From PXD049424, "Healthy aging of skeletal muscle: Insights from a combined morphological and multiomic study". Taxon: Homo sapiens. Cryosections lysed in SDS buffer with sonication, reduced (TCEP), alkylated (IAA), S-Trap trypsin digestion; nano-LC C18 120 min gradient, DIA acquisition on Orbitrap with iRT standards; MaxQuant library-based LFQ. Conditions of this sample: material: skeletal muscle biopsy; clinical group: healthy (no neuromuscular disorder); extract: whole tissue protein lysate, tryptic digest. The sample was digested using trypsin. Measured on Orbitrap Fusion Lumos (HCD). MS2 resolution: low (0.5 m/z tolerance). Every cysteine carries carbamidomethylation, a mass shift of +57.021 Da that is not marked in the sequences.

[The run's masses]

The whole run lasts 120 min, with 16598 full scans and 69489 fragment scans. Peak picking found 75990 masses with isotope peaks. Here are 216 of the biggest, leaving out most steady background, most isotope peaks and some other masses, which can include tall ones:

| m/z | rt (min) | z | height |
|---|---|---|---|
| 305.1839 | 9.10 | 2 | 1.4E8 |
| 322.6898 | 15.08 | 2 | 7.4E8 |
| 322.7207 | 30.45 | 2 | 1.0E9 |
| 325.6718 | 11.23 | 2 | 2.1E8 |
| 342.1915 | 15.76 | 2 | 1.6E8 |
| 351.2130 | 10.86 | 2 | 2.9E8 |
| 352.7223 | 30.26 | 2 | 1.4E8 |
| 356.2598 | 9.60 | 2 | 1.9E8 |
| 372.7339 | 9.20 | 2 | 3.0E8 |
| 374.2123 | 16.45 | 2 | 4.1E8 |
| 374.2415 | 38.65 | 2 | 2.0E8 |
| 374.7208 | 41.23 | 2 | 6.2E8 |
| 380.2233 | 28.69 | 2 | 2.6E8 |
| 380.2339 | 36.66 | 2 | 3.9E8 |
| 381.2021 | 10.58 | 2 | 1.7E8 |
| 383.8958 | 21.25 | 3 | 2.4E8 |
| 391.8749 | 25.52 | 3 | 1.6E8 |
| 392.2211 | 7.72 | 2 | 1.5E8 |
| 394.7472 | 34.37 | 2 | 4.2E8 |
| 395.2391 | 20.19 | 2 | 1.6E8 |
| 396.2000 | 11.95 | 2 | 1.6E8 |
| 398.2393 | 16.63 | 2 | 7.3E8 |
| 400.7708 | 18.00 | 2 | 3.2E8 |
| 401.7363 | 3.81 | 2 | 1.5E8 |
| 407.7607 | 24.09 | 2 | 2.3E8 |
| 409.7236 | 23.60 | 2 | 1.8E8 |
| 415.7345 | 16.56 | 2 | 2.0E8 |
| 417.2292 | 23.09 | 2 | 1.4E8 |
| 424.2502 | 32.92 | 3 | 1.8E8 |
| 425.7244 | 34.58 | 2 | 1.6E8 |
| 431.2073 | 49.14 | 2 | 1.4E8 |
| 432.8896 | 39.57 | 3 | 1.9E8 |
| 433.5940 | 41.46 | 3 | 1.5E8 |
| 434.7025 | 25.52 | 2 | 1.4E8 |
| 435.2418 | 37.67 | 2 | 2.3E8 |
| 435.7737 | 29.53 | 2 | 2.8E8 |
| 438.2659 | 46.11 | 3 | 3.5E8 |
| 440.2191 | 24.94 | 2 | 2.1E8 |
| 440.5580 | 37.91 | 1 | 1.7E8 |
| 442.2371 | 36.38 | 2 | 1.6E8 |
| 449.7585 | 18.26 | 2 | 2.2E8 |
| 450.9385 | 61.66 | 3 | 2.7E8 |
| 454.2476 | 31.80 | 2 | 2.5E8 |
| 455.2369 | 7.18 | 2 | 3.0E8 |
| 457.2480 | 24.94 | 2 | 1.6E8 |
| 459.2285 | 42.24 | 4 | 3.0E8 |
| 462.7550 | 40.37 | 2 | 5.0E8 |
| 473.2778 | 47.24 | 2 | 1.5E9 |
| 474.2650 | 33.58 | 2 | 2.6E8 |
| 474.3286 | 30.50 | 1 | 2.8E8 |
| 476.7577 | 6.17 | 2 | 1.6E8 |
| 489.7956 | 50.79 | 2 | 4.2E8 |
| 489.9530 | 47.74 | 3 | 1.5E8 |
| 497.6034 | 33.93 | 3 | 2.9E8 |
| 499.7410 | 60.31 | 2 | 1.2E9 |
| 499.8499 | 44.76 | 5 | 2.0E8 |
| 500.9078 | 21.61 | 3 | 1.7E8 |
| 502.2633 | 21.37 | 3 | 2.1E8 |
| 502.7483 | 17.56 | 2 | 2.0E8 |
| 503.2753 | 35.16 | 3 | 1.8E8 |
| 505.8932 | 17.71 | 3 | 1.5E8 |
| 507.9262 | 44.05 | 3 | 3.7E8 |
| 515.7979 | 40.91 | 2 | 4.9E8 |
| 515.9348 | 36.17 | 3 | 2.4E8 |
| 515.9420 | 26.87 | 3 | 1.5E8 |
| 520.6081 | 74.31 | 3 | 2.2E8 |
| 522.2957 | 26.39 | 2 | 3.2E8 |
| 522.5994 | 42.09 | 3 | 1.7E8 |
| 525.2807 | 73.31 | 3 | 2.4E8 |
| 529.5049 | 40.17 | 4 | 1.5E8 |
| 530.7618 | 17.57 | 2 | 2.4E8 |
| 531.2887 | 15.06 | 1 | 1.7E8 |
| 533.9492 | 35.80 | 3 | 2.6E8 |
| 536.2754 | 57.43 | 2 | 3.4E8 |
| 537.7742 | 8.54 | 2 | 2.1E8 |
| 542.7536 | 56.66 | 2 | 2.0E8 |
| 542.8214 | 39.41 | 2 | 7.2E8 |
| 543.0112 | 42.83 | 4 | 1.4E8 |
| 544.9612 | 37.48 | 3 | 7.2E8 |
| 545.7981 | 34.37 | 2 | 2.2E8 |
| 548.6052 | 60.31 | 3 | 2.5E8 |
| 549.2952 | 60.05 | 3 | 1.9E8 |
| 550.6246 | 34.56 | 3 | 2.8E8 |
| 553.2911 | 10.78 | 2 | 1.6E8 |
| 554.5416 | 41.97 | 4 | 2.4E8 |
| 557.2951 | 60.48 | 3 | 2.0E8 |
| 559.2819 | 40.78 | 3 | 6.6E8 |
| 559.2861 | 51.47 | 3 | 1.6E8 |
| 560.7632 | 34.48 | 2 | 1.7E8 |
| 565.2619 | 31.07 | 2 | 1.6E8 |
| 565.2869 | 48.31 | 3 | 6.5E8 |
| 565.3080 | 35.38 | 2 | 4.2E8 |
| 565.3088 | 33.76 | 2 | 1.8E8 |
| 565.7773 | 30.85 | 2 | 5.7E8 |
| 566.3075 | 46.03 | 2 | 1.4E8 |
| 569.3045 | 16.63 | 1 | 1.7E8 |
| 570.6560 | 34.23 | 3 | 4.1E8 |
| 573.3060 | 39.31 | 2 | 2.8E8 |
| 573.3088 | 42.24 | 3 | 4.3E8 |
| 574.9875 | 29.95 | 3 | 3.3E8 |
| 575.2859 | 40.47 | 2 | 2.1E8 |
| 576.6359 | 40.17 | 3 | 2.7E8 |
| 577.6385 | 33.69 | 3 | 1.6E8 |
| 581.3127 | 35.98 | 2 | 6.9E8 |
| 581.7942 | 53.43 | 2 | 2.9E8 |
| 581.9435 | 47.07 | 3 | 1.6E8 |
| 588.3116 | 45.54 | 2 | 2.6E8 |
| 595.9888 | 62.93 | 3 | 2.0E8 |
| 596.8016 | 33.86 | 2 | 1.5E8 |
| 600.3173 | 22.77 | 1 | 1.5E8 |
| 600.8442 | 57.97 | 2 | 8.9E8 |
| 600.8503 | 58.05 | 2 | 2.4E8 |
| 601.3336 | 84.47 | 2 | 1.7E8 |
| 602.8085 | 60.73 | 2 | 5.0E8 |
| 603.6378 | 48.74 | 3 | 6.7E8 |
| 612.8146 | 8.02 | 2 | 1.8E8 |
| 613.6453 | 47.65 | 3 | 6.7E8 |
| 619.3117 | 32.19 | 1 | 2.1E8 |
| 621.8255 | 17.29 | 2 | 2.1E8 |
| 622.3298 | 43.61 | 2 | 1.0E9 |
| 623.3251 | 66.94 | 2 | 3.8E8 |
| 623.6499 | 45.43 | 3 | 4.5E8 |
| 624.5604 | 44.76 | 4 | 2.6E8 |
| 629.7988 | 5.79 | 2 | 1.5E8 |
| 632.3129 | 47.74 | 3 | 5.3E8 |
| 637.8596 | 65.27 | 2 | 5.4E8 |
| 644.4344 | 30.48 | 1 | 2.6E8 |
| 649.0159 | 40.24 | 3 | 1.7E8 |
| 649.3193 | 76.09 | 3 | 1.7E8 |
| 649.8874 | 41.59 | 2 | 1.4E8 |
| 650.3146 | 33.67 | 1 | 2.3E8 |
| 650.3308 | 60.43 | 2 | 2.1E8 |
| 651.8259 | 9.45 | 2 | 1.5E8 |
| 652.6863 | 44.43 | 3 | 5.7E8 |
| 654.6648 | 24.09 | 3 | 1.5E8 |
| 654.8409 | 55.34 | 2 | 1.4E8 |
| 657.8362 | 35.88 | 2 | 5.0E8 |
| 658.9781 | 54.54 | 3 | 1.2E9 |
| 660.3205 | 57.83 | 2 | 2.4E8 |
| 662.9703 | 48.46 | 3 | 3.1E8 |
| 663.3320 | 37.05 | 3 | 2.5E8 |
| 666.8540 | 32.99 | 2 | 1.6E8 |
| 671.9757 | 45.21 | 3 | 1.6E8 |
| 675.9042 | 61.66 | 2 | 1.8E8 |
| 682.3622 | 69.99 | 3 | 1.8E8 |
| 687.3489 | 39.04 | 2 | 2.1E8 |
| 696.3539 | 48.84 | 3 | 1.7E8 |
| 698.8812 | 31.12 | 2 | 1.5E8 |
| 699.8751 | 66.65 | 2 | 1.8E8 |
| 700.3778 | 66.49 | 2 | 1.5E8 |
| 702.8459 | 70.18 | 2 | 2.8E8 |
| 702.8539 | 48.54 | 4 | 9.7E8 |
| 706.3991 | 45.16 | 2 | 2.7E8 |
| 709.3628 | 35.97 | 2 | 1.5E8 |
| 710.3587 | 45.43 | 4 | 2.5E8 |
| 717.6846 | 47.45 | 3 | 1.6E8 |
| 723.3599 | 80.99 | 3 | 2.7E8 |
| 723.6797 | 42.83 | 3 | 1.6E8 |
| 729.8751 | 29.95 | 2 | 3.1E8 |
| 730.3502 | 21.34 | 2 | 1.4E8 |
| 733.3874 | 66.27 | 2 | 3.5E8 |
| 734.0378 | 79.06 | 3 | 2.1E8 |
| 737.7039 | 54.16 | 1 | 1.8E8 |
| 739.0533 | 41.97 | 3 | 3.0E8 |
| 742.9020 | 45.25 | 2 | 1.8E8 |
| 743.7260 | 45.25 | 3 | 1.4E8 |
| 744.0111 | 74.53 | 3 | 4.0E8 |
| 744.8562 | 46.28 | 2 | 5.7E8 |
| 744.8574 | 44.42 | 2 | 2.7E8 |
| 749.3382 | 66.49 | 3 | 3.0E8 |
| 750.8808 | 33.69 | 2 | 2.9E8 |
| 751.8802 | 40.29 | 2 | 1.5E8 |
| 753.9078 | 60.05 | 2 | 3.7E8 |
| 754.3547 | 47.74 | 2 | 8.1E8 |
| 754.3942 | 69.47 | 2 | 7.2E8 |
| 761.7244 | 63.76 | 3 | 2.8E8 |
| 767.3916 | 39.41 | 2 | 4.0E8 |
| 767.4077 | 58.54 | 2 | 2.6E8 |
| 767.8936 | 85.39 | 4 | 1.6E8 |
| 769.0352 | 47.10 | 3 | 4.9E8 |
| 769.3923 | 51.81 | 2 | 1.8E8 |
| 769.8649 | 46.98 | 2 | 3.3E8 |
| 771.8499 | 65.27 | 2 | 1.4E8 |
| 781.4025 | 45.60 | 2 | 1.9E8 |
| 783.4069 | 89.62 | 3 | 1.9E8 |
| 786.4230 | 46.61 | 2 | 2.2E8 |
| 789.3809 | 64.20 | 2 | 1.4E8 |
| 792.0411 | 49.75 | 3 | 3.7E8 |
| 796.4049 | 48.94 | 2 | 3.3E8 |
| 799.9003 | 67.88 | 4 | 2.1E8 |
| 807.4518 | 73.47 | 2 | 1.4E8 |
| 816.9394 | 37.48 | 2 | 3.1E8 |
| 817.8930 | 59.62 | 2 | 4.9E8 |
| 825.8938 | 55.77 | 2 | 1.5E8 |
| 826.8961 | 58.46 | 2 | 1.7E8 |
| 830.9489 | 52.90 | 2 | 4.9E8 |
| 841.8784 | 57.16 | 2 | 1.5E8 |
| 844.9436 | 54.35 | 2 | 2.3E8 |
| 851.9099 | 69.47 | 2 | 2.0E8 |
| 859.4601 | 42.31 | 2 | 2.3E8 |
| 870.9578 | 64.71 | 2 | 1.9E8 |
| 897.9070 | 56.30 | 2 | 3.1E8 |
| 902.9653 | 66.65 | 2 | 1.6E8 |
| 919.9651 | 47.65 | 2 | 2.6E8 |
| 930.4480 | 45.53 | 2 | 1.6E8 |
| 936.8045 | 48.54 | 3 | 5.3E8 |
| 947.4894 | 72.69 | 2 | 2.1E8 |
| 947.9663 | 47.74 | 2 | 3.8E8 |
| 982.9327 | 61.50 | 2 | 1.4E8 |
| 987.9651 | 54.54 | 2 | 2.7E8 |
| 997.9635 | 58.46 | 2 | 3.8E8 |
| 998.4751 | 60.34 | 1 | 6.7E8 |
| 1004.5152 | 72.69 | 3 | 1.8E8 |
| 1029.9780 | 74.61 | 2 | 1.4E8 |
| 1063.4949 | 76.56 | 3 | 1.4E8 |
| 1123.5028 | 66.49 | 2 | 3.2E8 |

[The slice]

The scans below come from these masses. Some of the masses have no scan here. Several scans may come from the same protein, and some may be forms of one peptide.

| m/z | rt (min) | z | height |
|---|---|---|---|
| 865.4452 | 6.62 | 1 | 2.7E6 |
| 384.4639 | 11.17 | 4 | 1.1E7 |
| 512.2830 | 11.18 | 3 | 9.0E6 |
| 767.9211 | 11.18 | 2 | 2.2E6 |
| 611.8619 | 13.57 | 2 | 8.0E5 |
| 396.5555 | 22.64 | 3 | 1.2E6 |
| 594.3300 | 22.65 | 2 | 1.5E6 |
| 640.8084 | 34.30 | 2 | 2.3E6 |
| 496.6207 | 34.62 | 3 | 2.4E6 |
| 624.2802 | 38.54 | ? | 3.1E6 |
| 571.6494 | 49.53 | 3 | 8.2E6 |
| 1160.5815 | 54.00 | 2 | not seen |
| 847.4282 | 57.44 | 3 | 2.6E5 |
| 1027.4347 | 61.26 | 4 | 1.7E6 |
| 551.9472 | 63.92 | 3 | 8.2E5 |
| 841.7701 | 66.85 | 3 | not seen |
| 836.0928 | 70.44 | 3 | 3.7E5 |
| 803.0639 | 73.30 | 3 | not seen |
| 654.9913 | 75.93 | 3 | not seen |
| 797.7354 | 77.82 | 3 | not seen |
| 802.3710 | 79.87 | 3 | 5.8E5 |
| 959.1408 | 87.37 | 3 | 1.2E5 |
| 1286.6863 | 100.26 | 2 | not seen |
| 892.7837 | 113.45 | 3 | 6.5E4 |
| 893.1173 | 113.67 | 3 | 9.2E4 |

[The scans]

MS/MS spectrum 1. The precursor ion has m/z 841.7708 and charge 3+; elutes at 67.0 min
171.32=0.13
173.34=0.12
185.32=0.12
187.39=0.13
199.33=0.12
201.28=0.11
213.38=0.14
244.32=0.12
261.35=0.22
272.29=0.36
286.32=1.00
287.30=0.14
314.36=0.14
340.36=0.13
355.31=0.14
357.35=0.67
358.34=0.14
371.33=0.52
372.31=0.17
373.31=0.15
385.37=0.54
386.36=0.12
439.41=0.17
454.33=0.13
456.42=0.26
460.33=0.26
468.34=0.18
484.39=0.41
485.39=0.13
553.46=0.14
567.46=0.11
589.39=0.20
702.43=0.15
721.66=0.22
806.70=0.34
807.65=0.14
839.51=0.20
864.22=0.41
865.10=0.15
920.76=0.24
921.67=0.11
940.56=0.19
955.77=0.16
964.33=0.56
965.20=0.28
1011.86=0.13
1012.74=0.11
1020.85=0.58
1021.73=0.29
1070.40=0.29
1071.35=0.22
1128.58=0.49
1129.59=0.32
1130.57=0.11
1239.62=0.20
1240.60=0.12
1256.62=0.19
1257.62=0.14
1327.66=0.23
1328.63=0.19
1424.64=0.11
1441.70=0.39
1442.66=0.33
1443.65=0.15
Best candidate: IGDVVLSIDGINAQGMTHLEAQNK [firm, 99%]
Ion assignments: {"261.35": "y2 +NK", "460.33": "y4 +AQ", "589.39": "y5 +E", "702.43": "y6 +L", "839.51": "y7 +H", "940.56": "y8 +T", "1128.58": "y10 +GM", "1256.62": "y11 +Q", "1327.66": "y12 +A", "1441.70": "y13 +N", "721.66": "y13 2+", "806.70": "y15 2+ +GI", "864.22": "y16 2+ +D", "920.76": "y17 2+ +I", "964.33": "y18 2+ +S", "1020.85": "y19 2+ +L", "1070.40": "y20 2+ +V", "171.32": "b2 +IG", "286.32": "b3 +D", "385.37": "b4 +V", "484.39": "b5 +V", "371.33": "y3-H2O", "1239.62": "y11-NH3", "372.31": "y3-H2O 13C", "386.36": "b4 13C", "485.39": "b5 13C", "1129.59": "y10 13C", "1240.60": "y11-NH3 13C", "1257.62": "y11 13C", "1328.63": "y12 13C", "1442.66": "y13 13C"}

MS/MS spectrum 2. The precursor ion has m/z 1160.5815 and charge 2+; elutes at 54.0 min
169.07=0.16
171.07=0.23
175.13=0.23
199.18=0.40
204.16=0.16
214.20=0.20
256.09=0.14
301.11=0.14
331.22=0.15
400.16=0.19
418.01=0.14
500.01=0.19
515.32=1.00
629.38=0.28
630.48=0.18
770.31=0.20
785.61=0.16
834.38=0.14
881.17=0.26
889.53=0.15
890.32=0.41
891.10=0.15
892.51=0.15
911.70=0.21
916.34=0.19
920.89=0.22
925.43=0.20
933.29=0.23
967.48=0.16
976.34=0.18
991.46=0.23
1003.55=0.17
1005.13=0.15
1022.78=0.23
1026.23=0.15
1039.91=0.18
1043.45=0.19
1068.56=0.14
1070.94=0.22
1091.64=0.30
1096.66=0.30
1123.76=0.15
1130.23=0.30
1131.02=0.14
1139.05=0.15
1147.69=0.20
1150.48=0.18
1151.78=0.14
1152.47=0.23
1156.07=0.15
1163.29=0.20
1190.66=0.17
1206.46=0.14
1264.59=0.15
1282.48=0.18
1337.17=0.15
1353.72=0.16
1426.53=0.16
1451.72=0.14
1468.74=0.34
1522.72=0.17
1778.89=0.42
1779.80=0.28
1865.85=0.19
Best candidate: VVVNSPANADYQER(cit)FNPSALK [tentative, 50%]; VVVNSPANADYQ(deam)ERFNPSALK [speculative, 20%]; VVVNSPANADYQERFN(deam)PSALK [speculative, 15%]
Ion assignments under the best match: {"331.22": "y3 +ALK", "515.32": "y5 +PS", "629.38": "y6 +N", "1190.66": "y10", "1353.72": "y11 +Y", "1468.74": "y12 +D", "770.31": "y13 2+ +A", "911.70": "y16 2+ +PAN", "199.18": "b2 +VV", "967.48": "b10", "1451.72": "y12-NH3", "1522.72": "y13-NH3", "834.38": "b9-H2O", "171.07": "a2", "1151.78": "parent-H2O 2+"}

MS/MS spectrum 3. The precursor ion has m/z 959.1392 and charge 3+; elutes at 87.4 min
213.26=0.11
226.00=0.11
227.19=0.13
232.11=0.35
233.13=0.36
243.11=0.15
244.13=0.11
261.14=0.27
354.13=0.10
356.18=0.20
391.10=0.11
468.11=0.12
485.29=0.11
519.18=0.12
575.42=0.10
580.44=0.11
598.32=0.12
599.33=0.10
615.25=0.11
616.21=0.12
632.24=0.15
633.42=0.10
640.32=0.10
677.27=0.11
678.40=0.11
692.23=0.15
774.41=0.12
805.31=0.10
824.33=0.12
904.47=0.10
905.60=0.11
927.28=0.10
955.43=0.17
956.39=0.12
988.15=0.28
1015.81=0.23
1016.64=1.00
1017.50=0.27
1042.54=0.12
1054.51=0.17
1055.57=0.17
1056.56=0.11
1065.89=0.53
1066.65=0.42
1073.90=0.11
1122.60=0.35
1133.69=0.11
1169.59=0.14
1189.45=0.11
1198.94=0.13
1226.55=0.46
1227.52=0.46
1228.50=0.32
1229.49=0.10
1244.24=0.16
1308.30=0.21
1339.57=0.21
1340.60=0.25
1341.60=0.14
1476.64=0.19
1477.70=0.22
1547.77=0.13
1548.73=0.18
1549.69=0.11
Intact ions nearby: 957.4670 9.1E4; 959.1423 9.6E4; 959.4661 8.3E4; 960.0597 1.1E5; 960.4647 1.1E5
Best candidate: LFEN(deam)QLVGPESIAHIGDVMFTGTADGR [speculative, 35%]; LFENQ(deam)LVGPESIAHIGDVMFTGTADGR [speculative, 30%]
Ion assignments under the best match: {"232.11": "y2 +GR", "519.18": "y5 +TAD", "677.27": "y7 +TG", "824.33": "y8 +F", "955.43": "y9 +M", "1054.51": "y10 +V", "1169.59": "y11 +D", "1226.55": "y12 +G", "1339.57": "y13 +I", "1476.64": "y14 +H", "1547.77": "y15 +A", "774.41": "y15 2+", "1065.89": "y21 2+", "1308.30": "y25 2+", "261.14": "b2 +LF", "243.11": "b2-H2O", "615.25": "b5-H2O", "616.21": "b5-NH3", "233.13": "a2", "956.39": "y9 13C"}

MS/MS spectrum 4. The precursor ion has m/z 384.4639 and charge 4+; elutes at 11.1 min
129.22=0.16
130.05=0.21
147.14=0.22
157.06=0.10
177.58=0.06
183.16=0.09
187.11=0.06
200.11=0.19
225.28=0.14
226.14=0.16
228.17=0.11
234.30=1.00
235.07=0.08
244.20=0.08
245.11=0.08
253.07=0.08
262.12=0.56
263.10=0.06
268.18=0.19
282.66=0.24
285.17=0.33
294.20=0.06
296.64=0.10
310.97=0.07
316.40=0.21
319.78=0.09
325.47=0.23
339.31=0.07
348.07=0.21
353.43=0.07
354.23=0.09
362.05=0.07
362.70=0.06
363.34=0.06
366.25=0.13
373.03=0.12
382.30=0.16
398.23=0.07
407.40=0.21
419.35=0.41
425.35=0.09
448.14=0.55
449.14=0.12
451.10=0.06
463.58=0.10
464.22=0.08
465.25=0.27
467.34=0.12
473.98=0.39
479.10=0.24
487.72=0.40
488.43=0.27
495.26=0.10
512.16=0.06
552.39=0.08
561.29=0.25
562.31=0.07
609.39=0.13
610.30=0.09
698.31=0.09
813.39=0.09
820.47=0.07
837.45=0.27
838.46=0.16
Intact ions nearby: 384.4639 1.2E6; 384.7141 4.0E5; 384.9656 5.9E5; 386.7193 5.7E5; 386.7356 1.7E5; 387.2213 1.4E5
Best candidate: RKPLNIDHLGEDK [firm, 99%]
Ion assignments: {"147.14": "y1 +K", "262.12": "y2 +D", "448.14": "y4 +GE", "561.29": "y5 +L", "698.31": "y6 +H", "813.39": "y7 +D", "407.40": "y7 2+", "285.17": "b2 +RK", "382.30": "b3 +P", "495.26": "b4 +L", "609.39": "b5 +N", "837.45": "b7 +ID", "419.35": "b7 2+", "487.72": "b8 2+ +H", "130.05": "y1-NH3", "398.23": "y7-H2O 2+", "268.18": "b2-NH3", "820.47": "b7-NH3", "354.23": "a3", "467.34": "a4", "463.58": "y8 2+ or b12 3+", "449.14": "y4 13C", "562.31": "y5 13C", "838.46": "b7 13C"}

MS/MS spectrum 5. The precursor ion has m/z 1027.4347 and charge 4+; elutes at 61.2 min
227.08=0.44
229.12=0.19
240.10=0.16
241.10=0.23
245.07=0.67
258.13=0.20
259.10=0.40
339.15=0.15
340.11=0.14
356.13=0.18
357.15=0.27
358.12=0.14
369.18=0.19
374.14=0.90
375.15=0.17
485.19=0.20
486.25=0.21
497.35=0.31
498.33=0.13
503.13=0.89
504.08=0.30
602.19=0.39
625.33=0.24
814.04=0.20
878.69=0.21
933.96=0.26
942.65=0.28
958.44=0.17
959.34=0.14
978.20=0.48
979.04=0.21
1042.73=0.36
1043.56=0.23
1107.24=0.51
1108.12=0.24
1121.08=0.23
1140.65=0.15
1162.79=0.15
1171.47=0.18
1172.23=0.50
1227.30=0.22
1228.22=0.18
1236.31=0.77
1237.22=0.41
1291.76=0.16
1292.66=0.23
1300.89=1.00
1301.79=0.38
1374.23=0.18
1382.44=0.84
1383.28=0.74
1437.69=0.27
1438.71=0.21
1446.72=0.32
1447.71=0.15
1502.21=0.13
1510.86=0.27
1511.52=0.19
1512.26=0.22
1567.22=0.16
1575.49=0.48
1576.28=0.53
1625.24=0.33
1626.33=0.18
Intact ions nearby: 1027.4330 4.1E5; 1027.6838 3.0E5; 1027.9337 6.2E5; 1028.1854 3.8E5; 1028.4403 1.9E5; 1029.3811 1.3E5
Best candidate: (ac)-SDEEVEQVEEQYEEEEEAQEEEEVQEEEKPRPK [good, 90%]
Ion assignments: {"497.35": "y4", "625.33": "y5 +K", "1140.65": "y9", "814.04": "y13 2+", "878.69": "y14 2+ +E", "942.65": "y15 2+ +Q", "978.20": "y16 2+ +A", "1042.73": "y17 2+ +E", "1107.24": "y18 2+ +E", "1171.47": "y19 2+ +E", "1236.31": "y20 2+ +E", "1300.89": "y21 2+ +E", "1382.44": "y22 2+ +Y", "1510.86": "y24 2+ +EQ", "1575.49": "y25 2+ +E", "245.07": "b2 +(ac)-SD", "374.14": "b3 +E", "503.13": "b4 +E", "602.19": "b5 +V", "958.44": "b8 +EQV", "1227.30": "y20-H2O 2+", "1291.76": "y21-H2O 2+", "227.08": "b2-H2O", "356.13": "b3-H2O", "485.19": "b4-H2O", "375.15": "b3 13C", "498.33": "y4 13C", "504.08": "b4 13C"}

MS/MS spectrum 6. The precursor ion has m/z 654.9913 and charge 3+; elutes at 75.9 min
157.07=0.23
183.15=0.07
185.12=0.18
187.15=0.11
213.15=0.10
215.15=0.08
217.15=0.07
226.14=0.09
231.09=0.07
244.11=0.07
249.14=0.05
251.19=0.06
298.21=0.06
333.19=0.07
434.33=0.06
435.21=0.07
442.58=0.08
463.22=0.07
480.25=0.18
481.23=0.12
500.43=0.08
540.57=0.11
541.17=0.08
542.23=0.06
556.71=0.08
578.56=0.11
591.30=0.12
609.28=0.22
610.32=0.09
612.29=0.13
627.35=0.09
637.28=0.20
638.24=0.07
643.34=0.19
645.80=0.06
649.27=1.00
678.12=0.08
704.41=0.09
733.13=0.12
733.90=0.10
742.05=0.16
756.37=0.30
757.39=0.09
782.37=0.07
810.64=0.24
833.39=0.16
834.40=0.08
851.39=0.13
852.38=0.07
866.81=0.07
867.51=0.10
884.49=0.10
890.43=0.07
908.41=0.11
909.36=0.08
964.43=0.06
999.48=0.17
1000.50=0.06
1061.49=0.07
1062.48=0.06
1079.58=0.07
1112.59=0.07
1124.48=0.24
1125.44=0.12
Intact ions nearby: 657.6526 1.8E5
Best candidate: ETLHQLEIDKFEFGEK [good, 90%]
Ion assignments: {"333.19": "y3 +GEK", "480.25": "y4 +F", "756.37": "y6 +FE", "884.49": "y7 +K", "999.48": "y8 +D", "500.43": "y8 2+", "1112.59": "y9 +I", "556.71": "y9 2+", "742.05": "y12 2+ +QLE", "810.64": "y13 2+ +H", "578.56": "y14 3+ +L", "231.09": "b2 +ET", "851.39": "b7", "964.43": "b8 +I", "1079.58": "b9 +D", "213.15": "b2-H2O", "704.41": "b6-H2O", "833.39": "b7-H2O", "1061.49": "b9-H2O", "540.57": "b9 2+ or y13 3+", "591.30": "b5-H2O or y5-H2O", "609.28": "y5 or b5", "612.29": "y15 3+ or y10-H2O 2+", "649.27": "parent-H2O 3+", "757.39": "y6 13C", "852.38": "b7 13C", "1000.50": "y8 13C"}

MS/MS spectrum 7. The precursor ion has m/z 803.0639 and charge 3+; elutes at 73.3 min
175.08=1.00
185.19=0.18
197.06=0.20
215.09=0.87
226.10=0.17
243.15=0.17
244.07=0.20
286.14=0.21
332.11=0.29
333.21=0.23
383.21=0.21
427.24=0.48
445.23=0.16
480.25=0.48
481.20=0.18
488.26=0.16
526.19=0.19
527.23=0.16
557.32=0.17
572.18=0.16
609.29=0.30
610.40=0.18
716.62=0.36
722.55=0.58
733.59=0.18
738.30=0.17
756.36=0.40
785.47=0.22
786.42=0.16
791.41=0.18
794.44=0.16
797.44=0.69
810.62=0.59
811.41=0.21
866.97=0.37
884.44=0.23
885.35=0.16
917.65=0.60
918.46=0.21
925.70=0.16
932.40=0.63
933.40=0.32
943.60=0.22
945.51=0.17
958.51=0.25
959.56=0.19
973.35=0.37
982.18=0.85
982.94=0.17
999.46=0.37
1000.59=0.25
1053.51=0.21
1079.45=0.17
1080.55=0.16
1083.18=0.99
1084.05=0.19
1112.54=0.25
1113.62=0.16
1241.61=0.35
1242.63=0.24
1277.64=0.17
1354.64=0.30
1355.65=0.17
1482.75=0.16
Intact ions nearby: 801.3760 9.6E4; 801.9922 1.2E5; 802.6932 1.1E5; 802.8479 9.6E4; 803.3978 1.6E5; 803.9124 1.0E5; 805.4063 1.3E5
Relative to scan 6, the neutral mass is about 444.22 Da heavier. Recurring here: that scan's y3, y4, y6, y7, y8, y9 and y13 2+.
Best candidate: ELW(ox)ETLHQLEIDKFEFGEK [good, 90%]
Ion assignments: {"333.21": "y3 +GEK", "480.25": "y4 +F", "609.29": "y5 +E", "756.36": "y6 +F", "884.44": "y7 +K", "999.46": "y8 +D", "1112.54": "y9 +I", "1241.61": "y10 +E", "1354.64": "y11 +L", "1482.75": "y12 +Q", "810.62": "y13 2+ +H", "866.97": "y14 2+ +L", "917.65": "y15 2+ +T", "982.18": "y16 2+ +E", "1083.18": "y17 2+ +W(ox)", "722.55": "y17 3+", "243.15": "b2 +EL", "445.23": "b3 +W(ox)", "1053.51": "b8", "738.30": "y6-H2O", "427.24": "b3-H2O", "1277.64": "b10-H2O", "215.09": "a2", "797.44": "parent-H2O 3+", "481.20": "y4 13C", "885.35": "y7 13C", "1000.59": "y8 13C", "1113.62": "y9 13C", "1242.63": "y10 13C", "1355.65": "y11 13C"}

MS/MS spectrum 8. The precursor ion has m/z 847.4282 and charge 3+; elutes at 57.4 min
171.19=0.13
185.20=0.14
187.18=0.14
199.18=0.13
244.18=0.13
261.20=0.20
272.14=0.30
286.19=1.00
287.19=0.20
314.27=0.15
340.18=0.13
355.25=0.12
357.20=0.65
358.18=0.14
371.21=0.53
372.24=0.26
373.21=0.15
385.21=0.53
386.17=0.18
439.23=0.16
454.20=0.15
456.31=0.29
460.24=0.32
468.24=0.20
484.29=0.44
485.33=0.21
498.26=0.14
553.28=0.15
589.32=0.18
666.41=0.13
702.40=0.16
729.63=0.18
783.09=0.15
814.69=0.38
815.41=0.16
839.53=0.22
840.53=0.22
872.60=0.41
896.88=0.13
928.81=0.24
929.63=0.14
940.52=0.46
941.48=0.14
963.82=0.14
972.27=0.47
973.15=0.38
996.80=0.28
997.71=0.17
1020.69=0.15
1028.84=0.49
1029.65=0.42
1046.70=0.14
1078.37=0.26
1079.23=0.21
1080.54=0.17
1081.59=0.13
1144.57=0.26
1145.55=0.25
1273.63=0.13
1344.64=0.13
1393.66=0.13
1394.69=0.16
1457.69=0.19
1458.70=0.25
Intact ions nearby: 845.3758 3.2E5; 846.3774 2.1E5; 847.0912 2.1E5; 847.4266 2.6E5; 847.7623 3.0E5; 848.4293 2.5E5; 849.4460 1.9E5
Compared with scan 1, the neutral mass is about 16.97 Da heavier. Recurring here: that scan's b4, b5, y2, y4, y5, y6, y7 and y8. Shifted by that mass, divided by the ion's charge: that scan's y11 to 1273.63, y12 to 1344.64, y13 to 1458.70, y15 2+ to 814.69, y16 2+ to 872.60.
Best candidate: IGDVVLSIDGINAQ(deam)GM(ox)THLEAQNK [good, 90%]
Ion assignments: {"261.20": "y2 +NK", "460.24": "y4 +AQ", "589.32": "y5 +E", "702.40": "y6 +L", "839.53": "y7 +H", "940.52": "y8 +T", "1144.57": "y10 +GM(ox)", "1273.63": "y11 +Q(deam)", "1344.64": "y12 +A", "1458.70": "y13 +N", "814.69": "y15 2+ +GI", "872.60": "y16 2+ +D", "972.27": "y18 2+ +SI", "1028.84": "y19 2+ +L", "171.19": "b2 +IG", "286.19": "b3 +D", "385.21": "b4 +V", "484.29": "b5 +V", "244.18": "y2-NH3", "371.21": "y3-H2O", "666.41": "b7-H2O", "357.20": "a4", "456.31": "a5", "386.17": "b4 13C", "941.48": "y8 13C"}

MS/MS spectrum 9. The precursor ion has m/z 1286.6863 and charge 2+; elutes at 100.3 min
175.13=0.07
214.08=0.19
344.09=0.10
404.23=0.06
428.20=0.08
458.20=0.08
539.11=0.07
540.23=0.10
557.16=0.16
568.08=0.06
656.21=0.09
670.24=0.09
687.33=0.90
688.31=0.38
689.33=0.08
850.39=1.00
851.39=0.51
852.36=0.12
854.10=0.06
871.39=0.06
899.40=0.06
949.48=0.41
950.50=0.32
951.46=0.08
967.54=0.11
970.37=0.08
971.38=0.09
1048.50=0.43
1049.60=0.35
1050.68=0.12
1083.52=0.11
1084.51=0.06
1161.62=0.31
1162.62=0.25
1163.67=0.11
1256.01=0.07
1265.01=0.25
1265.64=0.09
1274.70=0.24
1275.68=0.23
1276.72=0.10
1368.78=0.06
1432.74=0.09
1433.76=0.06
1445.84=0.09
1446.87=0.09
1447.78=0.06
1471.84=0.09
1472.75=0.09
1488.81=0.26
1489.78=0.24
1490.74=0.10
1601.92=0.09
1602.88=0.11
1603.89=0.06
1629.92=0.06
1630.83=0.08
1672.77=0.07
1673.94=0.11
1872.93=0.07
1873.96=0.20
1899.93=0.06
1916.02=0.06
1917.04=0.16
Best candidate: VNVEDAGGETLGRLLVVYPWTQR [firm, 99%]
Ion assignments: {"175.13": "y1 +R", "404.23": "y3 +TQ", "687.33": "y5 +PW", "850.39": "y6 +Y", "949.48": "y7 +V", "1048.50": "y8 +V", "1161.62": "y9 +L", "1274.70": "y10 +L", "214.08": "b2 +VN", "557.16": "b5 +VED", "871.39": "b9", "670.24": "y5-NH3", "539.11": "b5-H2O", "540.23": "b5-NH3", "688.31": "y5 13C", "851.39": "y6 13C", "950.50": "y7 13C", "1049.60": "y8 13C", "1162.62": "y9 13C", "1275.68": "y10 13C"}

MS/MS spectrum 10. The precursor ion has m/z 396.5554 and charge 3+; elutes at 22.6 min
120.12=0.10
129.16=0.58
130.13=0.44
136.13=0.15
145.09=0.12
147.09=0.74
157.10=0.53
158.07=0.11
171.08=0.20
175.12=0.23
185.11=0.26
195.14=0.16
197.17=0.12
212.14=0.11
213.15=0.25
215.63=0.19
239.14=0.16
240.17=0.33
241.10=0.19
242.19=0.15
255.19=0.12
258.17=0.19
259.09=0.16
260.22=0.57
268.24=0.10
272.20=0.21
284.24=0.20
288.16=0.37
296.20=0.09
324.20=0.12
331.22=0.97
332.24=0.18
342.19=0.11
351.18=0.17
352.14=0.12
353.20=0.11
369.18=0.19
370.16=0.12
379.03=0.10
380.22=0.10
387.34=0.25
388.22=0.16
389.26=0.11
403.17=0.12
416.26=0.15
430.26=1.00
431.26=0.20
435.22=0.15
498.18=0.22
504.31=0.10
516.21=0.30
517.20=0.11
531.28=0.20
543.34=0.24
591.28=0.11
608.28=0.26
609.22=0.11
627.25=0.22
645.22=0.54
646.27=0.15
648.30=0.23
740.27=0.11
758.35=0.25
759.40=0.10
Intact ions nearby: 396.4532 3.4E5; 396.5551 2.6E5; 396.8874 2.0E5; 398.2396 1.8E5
Best candidate: KEEEELVALK [firm, 99%]
Ion assignments: {"147.09": "y1 +K", "260.22": "y2 +L", "331.22": "y3 +A", "430.26": "y4 +V", "543.34": "y5 +L", "272.20": "y5 2+", "258.17": "b2 +KE", "516.21": "b4 +EE", "645.22": "b5 +E", "758.35": "b6 +L", "129.16": "y1-H2O", "240.17": "b2-H2O", "369.18": "b3-H2O", "498.18": "b4-H2O", "627.25": "b5-H2O", "431.26": "y4 13C", "517.20": "b4 13C", "646.27": "b5 13C", "759.40": "b6 13C"}

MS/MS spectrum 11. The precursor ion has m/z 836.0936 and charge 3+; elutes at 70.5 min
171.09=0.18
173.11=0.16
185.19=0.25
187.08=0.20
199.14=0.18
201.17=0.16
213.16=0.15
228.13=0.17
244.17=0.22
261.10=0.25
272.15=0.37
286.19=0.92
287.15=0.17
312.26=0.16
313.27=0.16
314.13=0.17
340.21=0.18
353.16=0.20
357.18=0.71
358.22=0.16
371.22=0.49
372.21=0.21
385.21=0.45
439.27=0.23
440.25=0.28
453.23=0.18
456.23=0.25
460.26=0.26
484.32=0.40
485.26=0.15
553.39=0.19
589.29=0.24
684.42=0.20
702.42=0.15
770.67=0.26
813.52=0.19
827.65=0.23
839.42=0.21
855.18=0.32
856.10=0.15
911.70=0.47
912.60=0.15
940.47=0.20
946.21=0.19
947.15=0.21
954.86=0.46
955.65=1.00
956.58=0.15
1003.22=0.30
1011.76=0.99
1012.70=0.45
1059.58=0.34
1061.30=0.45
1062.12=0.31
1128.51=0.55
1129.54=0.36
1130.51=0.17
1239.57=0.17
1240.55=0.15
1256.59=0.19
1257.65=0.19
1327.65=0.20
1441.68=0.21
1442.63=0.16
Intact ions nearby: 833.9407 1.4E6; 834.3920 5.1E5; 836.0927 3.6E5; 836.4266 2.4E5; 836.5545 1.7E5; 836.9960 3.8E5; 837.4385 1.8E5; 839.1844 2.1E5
Compared with scan 1, the neutral mass is about 17.03 Da lighter. The peaks in common include scan 1's y4, y5, y6, y7, y8, y10, y11 and y12. Moved by the same mass, divided by the ion's charge: scan 1's y18 2+ to 955.65.
Best candidate: IGDVVLSIDGIN(-nh3)AQGMTHLEAQNK [tentative, 60%]
Ion assignments: {"261.10": "y2 +NK", "460.26": "y4 +AQ", "589.29": "y5 +E", "702.42": "y6 +L", "839.42": "y7 +H", "940.47": "y8 +T", "1128.51": "y10 +GM", "1256.59": "y11 +Q", "1327.65": "y12 +A", "855.18": "y16 2+", "911.70": "y17 2+ +I", "955.65": "y18 2+ +S", "1011.76": "y19 2+ +L", "1061.30": "y20 2+ +V", "171.09": "b2 +IG", "286.19": "b3 +D", "385.21": "b4 +V", "484.32": "b5 +V", "684.42": "b7 +LS", "1059.58": "b21 2+", "244.17": "y2-NH3", "371.22": "y3-H2O", "1239.57": "y11-NH3", "357.18": "a4", "485.26": "b5 13C", "1129.54": "y10 13C", "1240.55": "y11-NH3 13C"}

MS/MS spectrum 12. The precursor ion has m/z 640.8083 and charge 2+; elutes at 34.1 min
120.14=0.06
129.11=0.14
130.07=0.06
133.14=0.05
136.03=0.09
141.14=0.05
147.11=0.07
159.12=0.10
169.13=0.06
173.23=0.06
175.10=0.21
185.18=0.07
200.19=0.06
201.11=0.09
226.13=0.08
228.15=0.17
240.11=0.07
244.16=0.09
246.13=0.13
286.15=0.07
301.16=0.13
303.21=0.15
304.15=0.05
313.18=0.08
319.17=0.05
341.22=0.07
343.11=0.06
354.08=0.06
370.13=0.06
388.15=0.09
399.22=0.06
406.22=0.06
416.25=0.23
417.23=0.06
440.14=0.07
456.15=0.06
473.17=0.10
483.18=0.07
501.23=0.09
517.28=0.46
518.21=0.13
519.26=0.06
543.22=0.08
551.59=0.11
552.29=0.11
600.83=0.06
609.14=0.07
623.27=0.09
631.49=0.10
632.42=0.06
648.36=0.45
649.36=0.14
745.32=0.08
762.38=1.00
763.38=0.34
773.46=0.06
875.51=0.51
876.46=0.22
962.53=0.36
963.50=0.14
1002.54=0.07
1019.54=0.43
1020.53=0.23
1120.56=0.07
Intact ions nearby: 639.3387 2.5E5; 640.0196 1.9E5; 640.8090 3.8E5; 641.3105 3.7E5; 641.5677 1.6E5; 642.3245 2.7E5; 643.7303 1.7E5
Best candidate: CTGSLNMTLQR [firm, 99%]
Ion assignments: {"175.10": "y1 +R", "303.21": "y2 +Q", "416.25": "y3 +L", "517.28": "y4 +T", "648.36": "y5 +M", "762.38": "y6 +N", "875.51": "y7 +L", "962.53": "y8 +S", "1019.54": "y9 +G", "1120.56": "y10 +T", "319.17": "b3 +CTG", "406.22": "b4 +S", "519.26": "b5 +L", "286.15": "y2-NH3", "399.22": "y3-NH3", "745.32": "y6-NH3", "1002.54": "y9-NH3", "244.16": "b2-H2O", "301.16": "b3-H2O", "388.15": "b4-H2O", "501.23": "b5-H2O", "133.14": "a1", "417.23": "y3 13C", "518.21": "y4 13C", "649.36": "y5 13C", "763.38": "y6 13C", "876.46": "y7 13C", "963.50": "y8 13C", "1020.53": "y9 13C"}

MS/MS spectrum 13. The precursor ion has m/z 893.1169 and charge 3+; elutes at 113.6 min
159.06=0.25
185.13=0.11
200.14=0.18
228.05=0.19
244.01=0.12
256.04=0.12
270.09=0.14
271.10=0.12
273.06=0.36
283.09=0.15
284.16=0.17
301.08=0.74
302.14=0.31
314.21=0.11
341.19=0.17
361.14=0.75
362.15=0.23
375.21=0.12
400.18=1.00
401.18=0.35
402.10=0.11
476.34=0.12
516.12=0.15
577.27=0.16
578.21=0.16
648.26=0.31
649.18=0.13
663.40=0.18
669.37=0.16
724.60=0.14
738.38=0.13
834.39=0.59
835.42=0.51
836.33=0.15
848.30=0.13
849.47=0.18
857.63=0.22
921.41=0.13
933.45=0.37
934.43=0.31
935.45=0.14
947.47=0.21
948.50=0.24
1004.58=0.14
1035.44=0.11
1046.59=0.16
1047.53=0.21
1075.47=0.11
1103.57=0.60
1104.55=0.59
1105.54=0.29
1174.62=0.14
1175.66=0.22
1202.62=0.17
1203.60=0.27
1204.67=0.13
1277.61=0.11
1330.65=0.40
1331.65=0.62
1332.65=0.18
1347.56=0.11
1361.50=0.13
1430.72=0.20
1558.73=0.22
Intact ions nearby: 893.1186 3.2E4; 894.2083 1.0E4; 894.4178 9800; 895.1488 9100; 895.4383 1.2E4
Best candidate: NWVPTAYTWGAVGAVGLVWATDWR as its M+1 isotope [fair, 80%]
Ion assignments: {"361.14": "y2 +WR", "476.34": "y3 +D", "577.27": "y4 +T", "648.26": "y5 +A", "834.39": "y6 +W", "1046.59": "y8 +LV", "1103.57": "y9 +G", "1202.62": "y10 +V", "1330.65": "y12 +GA", "1004.58": "y18 2+", "301.08": "b2 +NW", "400.18": "b3 +V", "669.37": "b6 +PTA", "283.09": "b2-H2O", "284.16": "b2-NH3", "273.06": "a2", "933.45": "y7 or b8", "159.06": "imm W", "362.15": "y2 13C", "401.18": "b3 13C", "649.18": "y5 13C"}

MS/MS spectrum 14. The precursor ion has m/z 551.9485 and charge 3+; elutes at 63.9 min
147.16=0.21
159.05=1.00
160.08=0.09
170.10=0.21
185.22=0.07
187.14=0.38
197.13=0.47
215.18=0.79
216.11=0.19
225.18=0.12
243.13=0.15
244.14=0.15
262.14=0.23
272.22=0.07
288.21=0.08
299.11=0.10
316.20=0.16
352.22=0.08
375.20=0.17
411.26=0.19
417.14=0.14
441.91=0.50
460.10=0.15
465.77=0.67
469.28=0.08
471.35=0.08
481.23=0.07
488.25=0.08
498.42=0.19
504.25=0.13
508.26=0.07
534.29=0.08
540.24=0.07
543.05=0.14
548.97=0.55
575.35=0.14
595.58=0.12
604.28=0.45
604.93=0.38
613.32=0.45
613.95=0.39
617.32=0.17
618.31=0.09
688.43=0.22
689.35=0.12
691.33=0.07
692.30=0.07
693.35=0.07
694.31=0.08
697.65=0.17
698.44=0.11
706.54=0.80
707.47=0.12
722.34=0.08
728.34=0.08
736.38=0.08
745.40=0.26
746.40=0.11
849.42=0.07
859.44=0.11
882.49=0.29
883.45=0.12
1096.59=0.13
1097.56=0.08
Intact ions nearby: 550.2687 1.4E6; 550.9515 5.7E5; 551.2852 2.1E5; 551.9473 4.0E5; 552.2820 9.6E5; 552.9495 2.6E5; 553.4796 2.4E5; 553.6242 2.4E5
Against scan 7, this peptide measures about 753.35 Da lighter. The peaks in common include scan 7's b2. Moved by the same mass, divided by the ion's charge: that scan's y17 2+ to 706.54 (y11 2+ here), y17 3+ to 471.35 (y11 3+ here).
Best candidate: ELWETLHQLEIDK [good, 90%]
Ion assignments: {"147.16": "y1 +K", "262.14": "y2 +D", "375.20": "y3 +I", "504.25": "y4 +E", "617.32": "y5 +L", "745.40": "y6 +Q", "882.49": "y7 +H", "441.91": "y7 2+", "498.42": "y8 2+ +L", "1096.59": "y9 +T", "548.97": "y9 2+", "613.32": "y10 2+ +E", "706.54": "y11 2+ +W", "471.35": "y11 3+", "243.13": "b2 +EL", "244.14": "y2-H2O", "728.34": "y6-NH3", "604.28": "y10-H2O 2+", "225.18": "b2-H2O", "411.26": "b3-H2O", "215.18": "a2", "159.05": "imm W", "746.40": "y6 13C", "883.45": "y7 13C", "1097.56": "y9 13C"}

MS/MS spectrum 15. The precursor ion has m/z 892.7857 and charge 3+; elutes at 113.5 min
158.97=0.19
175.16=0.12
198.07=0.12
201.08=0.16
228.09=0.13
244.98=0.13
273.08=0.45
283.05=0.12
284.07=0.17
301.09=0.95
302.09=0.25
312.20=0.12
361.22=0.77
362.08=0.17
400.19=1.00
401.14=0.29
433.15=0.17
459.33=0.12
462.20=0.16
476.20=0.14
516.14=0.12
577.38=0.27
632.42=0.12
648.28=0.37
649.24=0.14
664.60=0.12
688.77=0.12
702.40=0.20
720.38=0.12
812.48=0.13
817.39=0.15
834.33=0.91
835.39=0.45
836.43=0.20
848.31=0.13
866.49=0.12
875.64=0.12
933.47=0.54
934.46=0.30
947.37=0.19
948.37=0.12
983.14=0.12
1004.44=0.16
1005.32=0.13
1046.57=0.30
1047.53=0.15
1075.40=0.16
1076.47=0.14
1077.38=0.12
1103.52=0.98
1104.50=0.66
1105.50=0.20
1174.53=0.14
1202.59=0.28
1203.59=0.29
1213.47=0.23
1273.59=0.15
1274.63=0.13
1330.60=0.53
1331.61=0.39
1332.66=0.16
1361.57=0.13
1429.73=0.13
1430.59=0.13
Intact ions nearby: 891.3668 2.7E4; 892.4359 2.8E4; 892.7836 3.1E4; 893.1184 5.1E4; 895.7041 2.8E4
Best candidate: NWVPTAYTWGAVGAVGLVWATDWR [firm, 99%]
Ion assignments: {"175.16": "y1 +R", "361.22": "y2 +W", "476.20": "y3 +D", "577.38": "y4 +T", "648.28": "y5 +A", "834.33": "y6 +W", "1046.57": "y8 +LV", "1103.52": "y9 +G", "1202.59": "y10 +V", "1273.59": "y11 +A", "1330.60": "y12 +G", "1429.73": "y13 +V", "1004.44": "y18 2+", "301.09": "b2 +NW", "400.19": "b3 +V", "702.40": "b13 2+", "817.39": "y6-NH3", "283.05": "b2-H2O", "284.07": "b2-NH3", "273.08": "a2", "933.47": "y7 or b8", "158.97": "imm W", "362.08": "y2 13C", "401.14": "b3 13C", "649.24": "y5 13C", "835.39": "y6 13C", "1047.53": "y8 13C", "1104.50": "y9 13C", "1274.63": "y11 13C", "1331.61": "y12 13C", "1430.59": "y13 13C"}

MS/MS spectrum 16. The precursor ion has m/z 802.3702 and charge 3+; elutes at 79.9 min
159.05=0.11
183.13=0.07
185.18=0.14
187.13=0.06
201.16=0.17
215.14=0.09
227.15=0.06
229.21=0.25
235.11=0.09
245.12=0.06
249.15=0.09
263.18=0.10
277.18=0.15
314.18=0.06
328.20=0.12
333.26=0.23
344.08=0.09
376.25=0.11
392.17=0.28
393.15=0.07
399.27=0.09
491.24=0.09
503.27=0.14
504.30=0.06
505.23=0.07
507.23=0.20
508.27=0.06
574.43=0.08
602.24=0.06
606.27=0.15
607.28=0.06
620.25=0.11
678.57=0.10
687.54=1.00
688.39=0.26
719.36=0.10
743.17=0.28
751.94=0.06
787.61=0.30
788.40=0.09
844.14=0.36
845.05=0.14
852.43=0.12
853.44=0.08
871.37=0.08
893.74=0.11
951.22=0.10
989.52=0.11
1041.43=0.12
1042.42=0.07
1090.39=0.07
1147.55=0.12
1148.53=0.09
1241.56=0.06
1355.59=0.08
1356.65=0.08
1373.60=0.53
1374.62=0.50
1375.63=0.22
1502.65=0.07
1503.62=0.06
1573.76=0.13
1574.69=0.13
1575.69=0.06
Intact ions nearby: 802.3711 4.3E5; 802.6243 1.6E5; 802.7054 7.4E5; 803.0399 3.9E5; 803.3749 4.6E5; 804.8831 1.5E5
Best candidate: none found

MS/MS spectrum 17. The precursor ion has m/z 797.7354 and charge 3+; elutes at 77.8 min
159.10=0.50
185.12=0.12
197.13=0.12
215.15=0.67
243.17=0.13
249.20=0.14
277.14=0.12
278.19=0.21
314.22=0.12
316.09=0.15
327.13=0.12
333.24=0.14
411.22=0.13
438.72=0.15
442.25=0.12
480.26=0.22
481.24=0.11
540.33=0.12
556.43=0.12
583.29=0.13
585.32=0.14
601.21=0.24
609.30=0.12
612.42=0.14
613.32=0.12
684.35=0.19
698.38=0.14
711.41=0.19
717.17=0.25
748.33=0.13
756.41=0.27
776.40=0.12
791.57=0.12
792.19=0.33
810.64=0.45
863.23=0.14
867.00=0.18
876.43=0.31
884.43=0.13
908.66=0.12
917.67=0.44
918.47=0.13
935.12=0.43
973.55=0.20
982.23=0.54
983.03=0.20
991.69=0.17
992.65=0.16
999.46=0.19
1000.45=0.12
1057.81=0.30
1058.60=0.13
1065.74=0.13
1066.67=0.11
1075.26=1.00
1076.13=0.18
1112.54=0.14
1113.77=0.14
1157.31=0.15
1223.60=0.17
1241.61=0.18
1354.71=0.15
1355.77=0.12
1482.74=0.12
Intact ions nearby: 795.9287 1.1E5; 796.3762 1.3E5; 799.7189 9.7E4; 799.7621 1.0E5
Compared with scan 7, the neutral mass is about 15.99 Da lighter. Recurring here: that scan's y9, y10, y11, y12, y13 2+, y14 2+, y15 2+ and y16 2+. Moved by the same mass, divided by the ion's charge: scan 7's y17 2+ to 1075.26, y17 3+ to 717.17.
Best candidate: ELWETLHQLEIDKFEFGEK [firm, 99%]
Ion assignments: {"333.24": "y3 +GEK", "480.26": "y4 +F", "609.30": "y5 +E", "756.41": "y6 +F", "884.43": "y7 +K", "999.46": "y8 +D", "1112.54": "y9 +I", "1241.61": "y10 +E", "1354.71": "y11 +L", "1482.74": "y12 +Q", "810.64": "y13 2+ +H", "867.00": "y14 2+ +L", "917.67": "y15 2+ +T", "982.23": "y16 2+ +E", "1075.26": "y17 2+ +W", "717.17": "y17 3+", "243.17": "b2 +EL", "316.09": "y3-NH3", "908.66": "y15-H2O 2+", "411.22": "b3-H2O", "215.15": "a2", "612.42": "y10-H2O 2+ or y15 3+", "159.10": "imm W", "1000.45": "y8 13C", "1355.77": "y11 13C"}

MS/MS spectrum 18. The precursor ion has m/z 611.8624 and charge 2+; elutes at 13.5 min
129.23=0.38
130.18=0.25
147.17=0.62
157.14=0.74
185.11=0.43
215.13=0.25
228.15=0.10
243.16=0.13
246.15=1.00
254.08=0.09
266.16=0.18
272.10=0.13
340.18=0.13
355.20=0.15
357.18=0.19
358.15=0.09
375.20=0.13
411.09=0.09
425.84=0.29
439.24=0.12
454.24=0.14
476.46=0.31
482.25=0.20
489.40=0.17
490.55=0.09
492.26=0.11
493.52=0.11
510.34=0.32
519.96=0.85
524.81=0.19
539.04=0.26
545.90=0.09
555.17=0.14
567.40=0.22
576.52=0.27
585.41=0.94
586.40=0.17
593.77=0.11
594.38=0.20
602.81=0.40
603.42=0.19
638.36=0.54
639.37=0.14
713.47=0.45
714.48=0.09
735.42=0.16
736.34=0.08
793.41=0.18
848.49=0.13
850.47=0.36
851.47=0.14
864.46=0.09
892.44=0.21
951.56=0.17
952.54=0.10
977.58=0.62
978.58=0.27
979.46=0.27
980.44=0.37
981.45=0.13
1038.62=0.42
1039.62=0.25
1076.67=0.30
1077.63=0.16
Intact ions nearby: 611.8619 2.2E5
Best candidate: ALSTHKPIEVK [firm, 99%]
Ion assignments: {"147.17": "y1 +K", "246.15": "y2 +V", "375.20": "y3 +E", "585.41": "y5 +PI", "713.47": "y6 +K", "850.47": "y7 +H", "425.84": "y7 2+", "951.56": "y8 +T", "476.46": "y8 2+", "1038.62": "y9 +S", "519.96": "y9 2+", "576.52": "y10 2+ +L", "185.11": "b2 +AL", "272.10": "b3 +S", "510.34": "b5 +TH", "638.36": "b6 +K", "735.42": "b7 +P", "848.49": "b8 +I", "977.58": "b9 +E", "489.40": "b9 2+", "1076.67": "b10 +V", "228.15": "y2-H2O", "254.08": "b3-H2O", "355.20": "b4-H2O", "492.26": "b5-H2O", "157.14": "a2", "482.25": "a5", "357.18": "y6 2+ or y3-H2O", "567.40": "y5-H2O or y10-H2O 2+", "602.81": "parent-H2O 2+", "586.40": "y5 13C", "639.37": "b6 13C", "714.48": "y6 13C", "736.34": "b7 13C", "851.47": "y7 13C", "952.54": "y8 13C", "978.58": "b9 13C", "1039.62": "y9 13C", "1077.63": "b10 13C"}

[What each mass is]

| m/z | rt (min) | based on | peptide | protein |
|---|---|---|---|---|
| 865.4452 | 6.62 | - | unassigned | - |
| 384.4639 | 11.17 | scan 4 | RKPLNIDHLGEDK | TNNT3 |
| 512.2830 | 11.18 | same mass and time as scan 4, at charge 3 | RKPLNIDHLGEDK | TNNT3 |
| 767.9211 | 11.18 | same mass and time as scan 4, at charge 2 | RKPLNIDHLGEDK | TNNT3 |
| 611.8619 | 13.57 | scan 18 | ALSTHKPIEVK | LDB3 (or a close relative) |
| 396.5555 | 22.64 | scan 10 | KEEEELVALK | TNNT3 (or a close relative) |
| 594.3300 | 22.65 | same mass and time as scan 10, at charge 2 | KEEEELVALK | TNNT3 (or a close relative) |
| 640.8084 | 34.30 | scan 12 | CTGSLNMTLQR | PDLIM5 (or a close relative) |
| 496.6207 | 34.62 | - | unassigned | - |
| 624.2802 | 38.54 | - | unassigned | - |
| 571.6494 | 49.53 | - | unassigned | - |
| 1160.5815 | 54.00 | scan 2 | VVVNSPANADYQER(cit)FNPSALK (site uncertain) | LDB3 |
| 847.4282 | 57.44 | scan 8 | IGDVVLSIDGINAQ(deam)GM(ox)THLEAQNK | PDLIM5 (or a close relative) |
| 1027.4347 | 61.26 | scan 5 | (ac)-SDEEVEQVEEQYEEEEEAQEEEEVQEEEKPRPK | a variant or close relative of TNNT3 |
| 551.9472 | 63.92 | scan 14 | ELWETLHQLEIDK | TNNT3 |
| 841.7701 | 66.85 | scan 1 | IGDVVLSIDGINAQGMTHLEAQNK | PDLIM5 (or a close relative) |
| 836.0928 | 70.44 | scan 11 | IGDVVLSIDGIN(-nh3)AQGMTHLEAQNK (uncertain) | PDLIM5 (or a close relative), if the peptide is right |
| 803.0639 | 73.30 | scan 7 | ELW(ox)ETLHQLEIDKFEFGEK | TNNT3 |
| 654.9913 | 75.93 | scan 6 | ETLHQLEIDKFEFGEK | TNNT3 |
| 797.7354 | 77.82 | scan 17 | ELWETLHQLEIDKFEFGEK | TNNT3 |
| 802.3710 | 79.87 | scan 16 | unassigned | - |
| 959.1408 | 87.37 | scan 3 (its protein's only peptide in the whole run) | LFEN(deam)QLVGPESIAHIGDVMFTGTADGR (only a guess) | APMAP, if the peptide is right (rests on one peptide) |
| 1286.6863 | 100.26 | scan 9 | VNVEDAGGETLGRLLVVYPWTQR | HBG2 (or a close relative) |
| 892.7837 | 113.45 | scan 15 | NWVPTAYTWGAVGAVGLVWATDWR | UQCR11 |
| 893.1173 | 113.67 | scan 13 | NWVPTAYTWGAVGAVGLVWATDWR as its M+1 isotope (uncertain) | UQCR11, if the peptide is right |

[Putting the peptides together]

- Scans 1, 8 and 12: 2 peptides of Isoform 3 of PDZ and LIM domain protein 5 (PDLIM5, Q96HC4-3). These scans cover residues 46-69 and 73-83 of its 214 residues. Each could also come from a close relative. Scan 11 may belong here too.
- Scans 2 and 18: 2 peptides of Isoform 2 of LIM domain-binding protein 3 (LDB3, O75112-2). These scans cover residues 108-128 and 131-141 of its 617 residues. 1 of the peptides could also come from a close relative.
- Scans 4, 5, 6, 7, 10, 14 and 17: 6 peptides of Troponin T, fast skeletal muscle (TNNT3, P45378) or of its close relatives.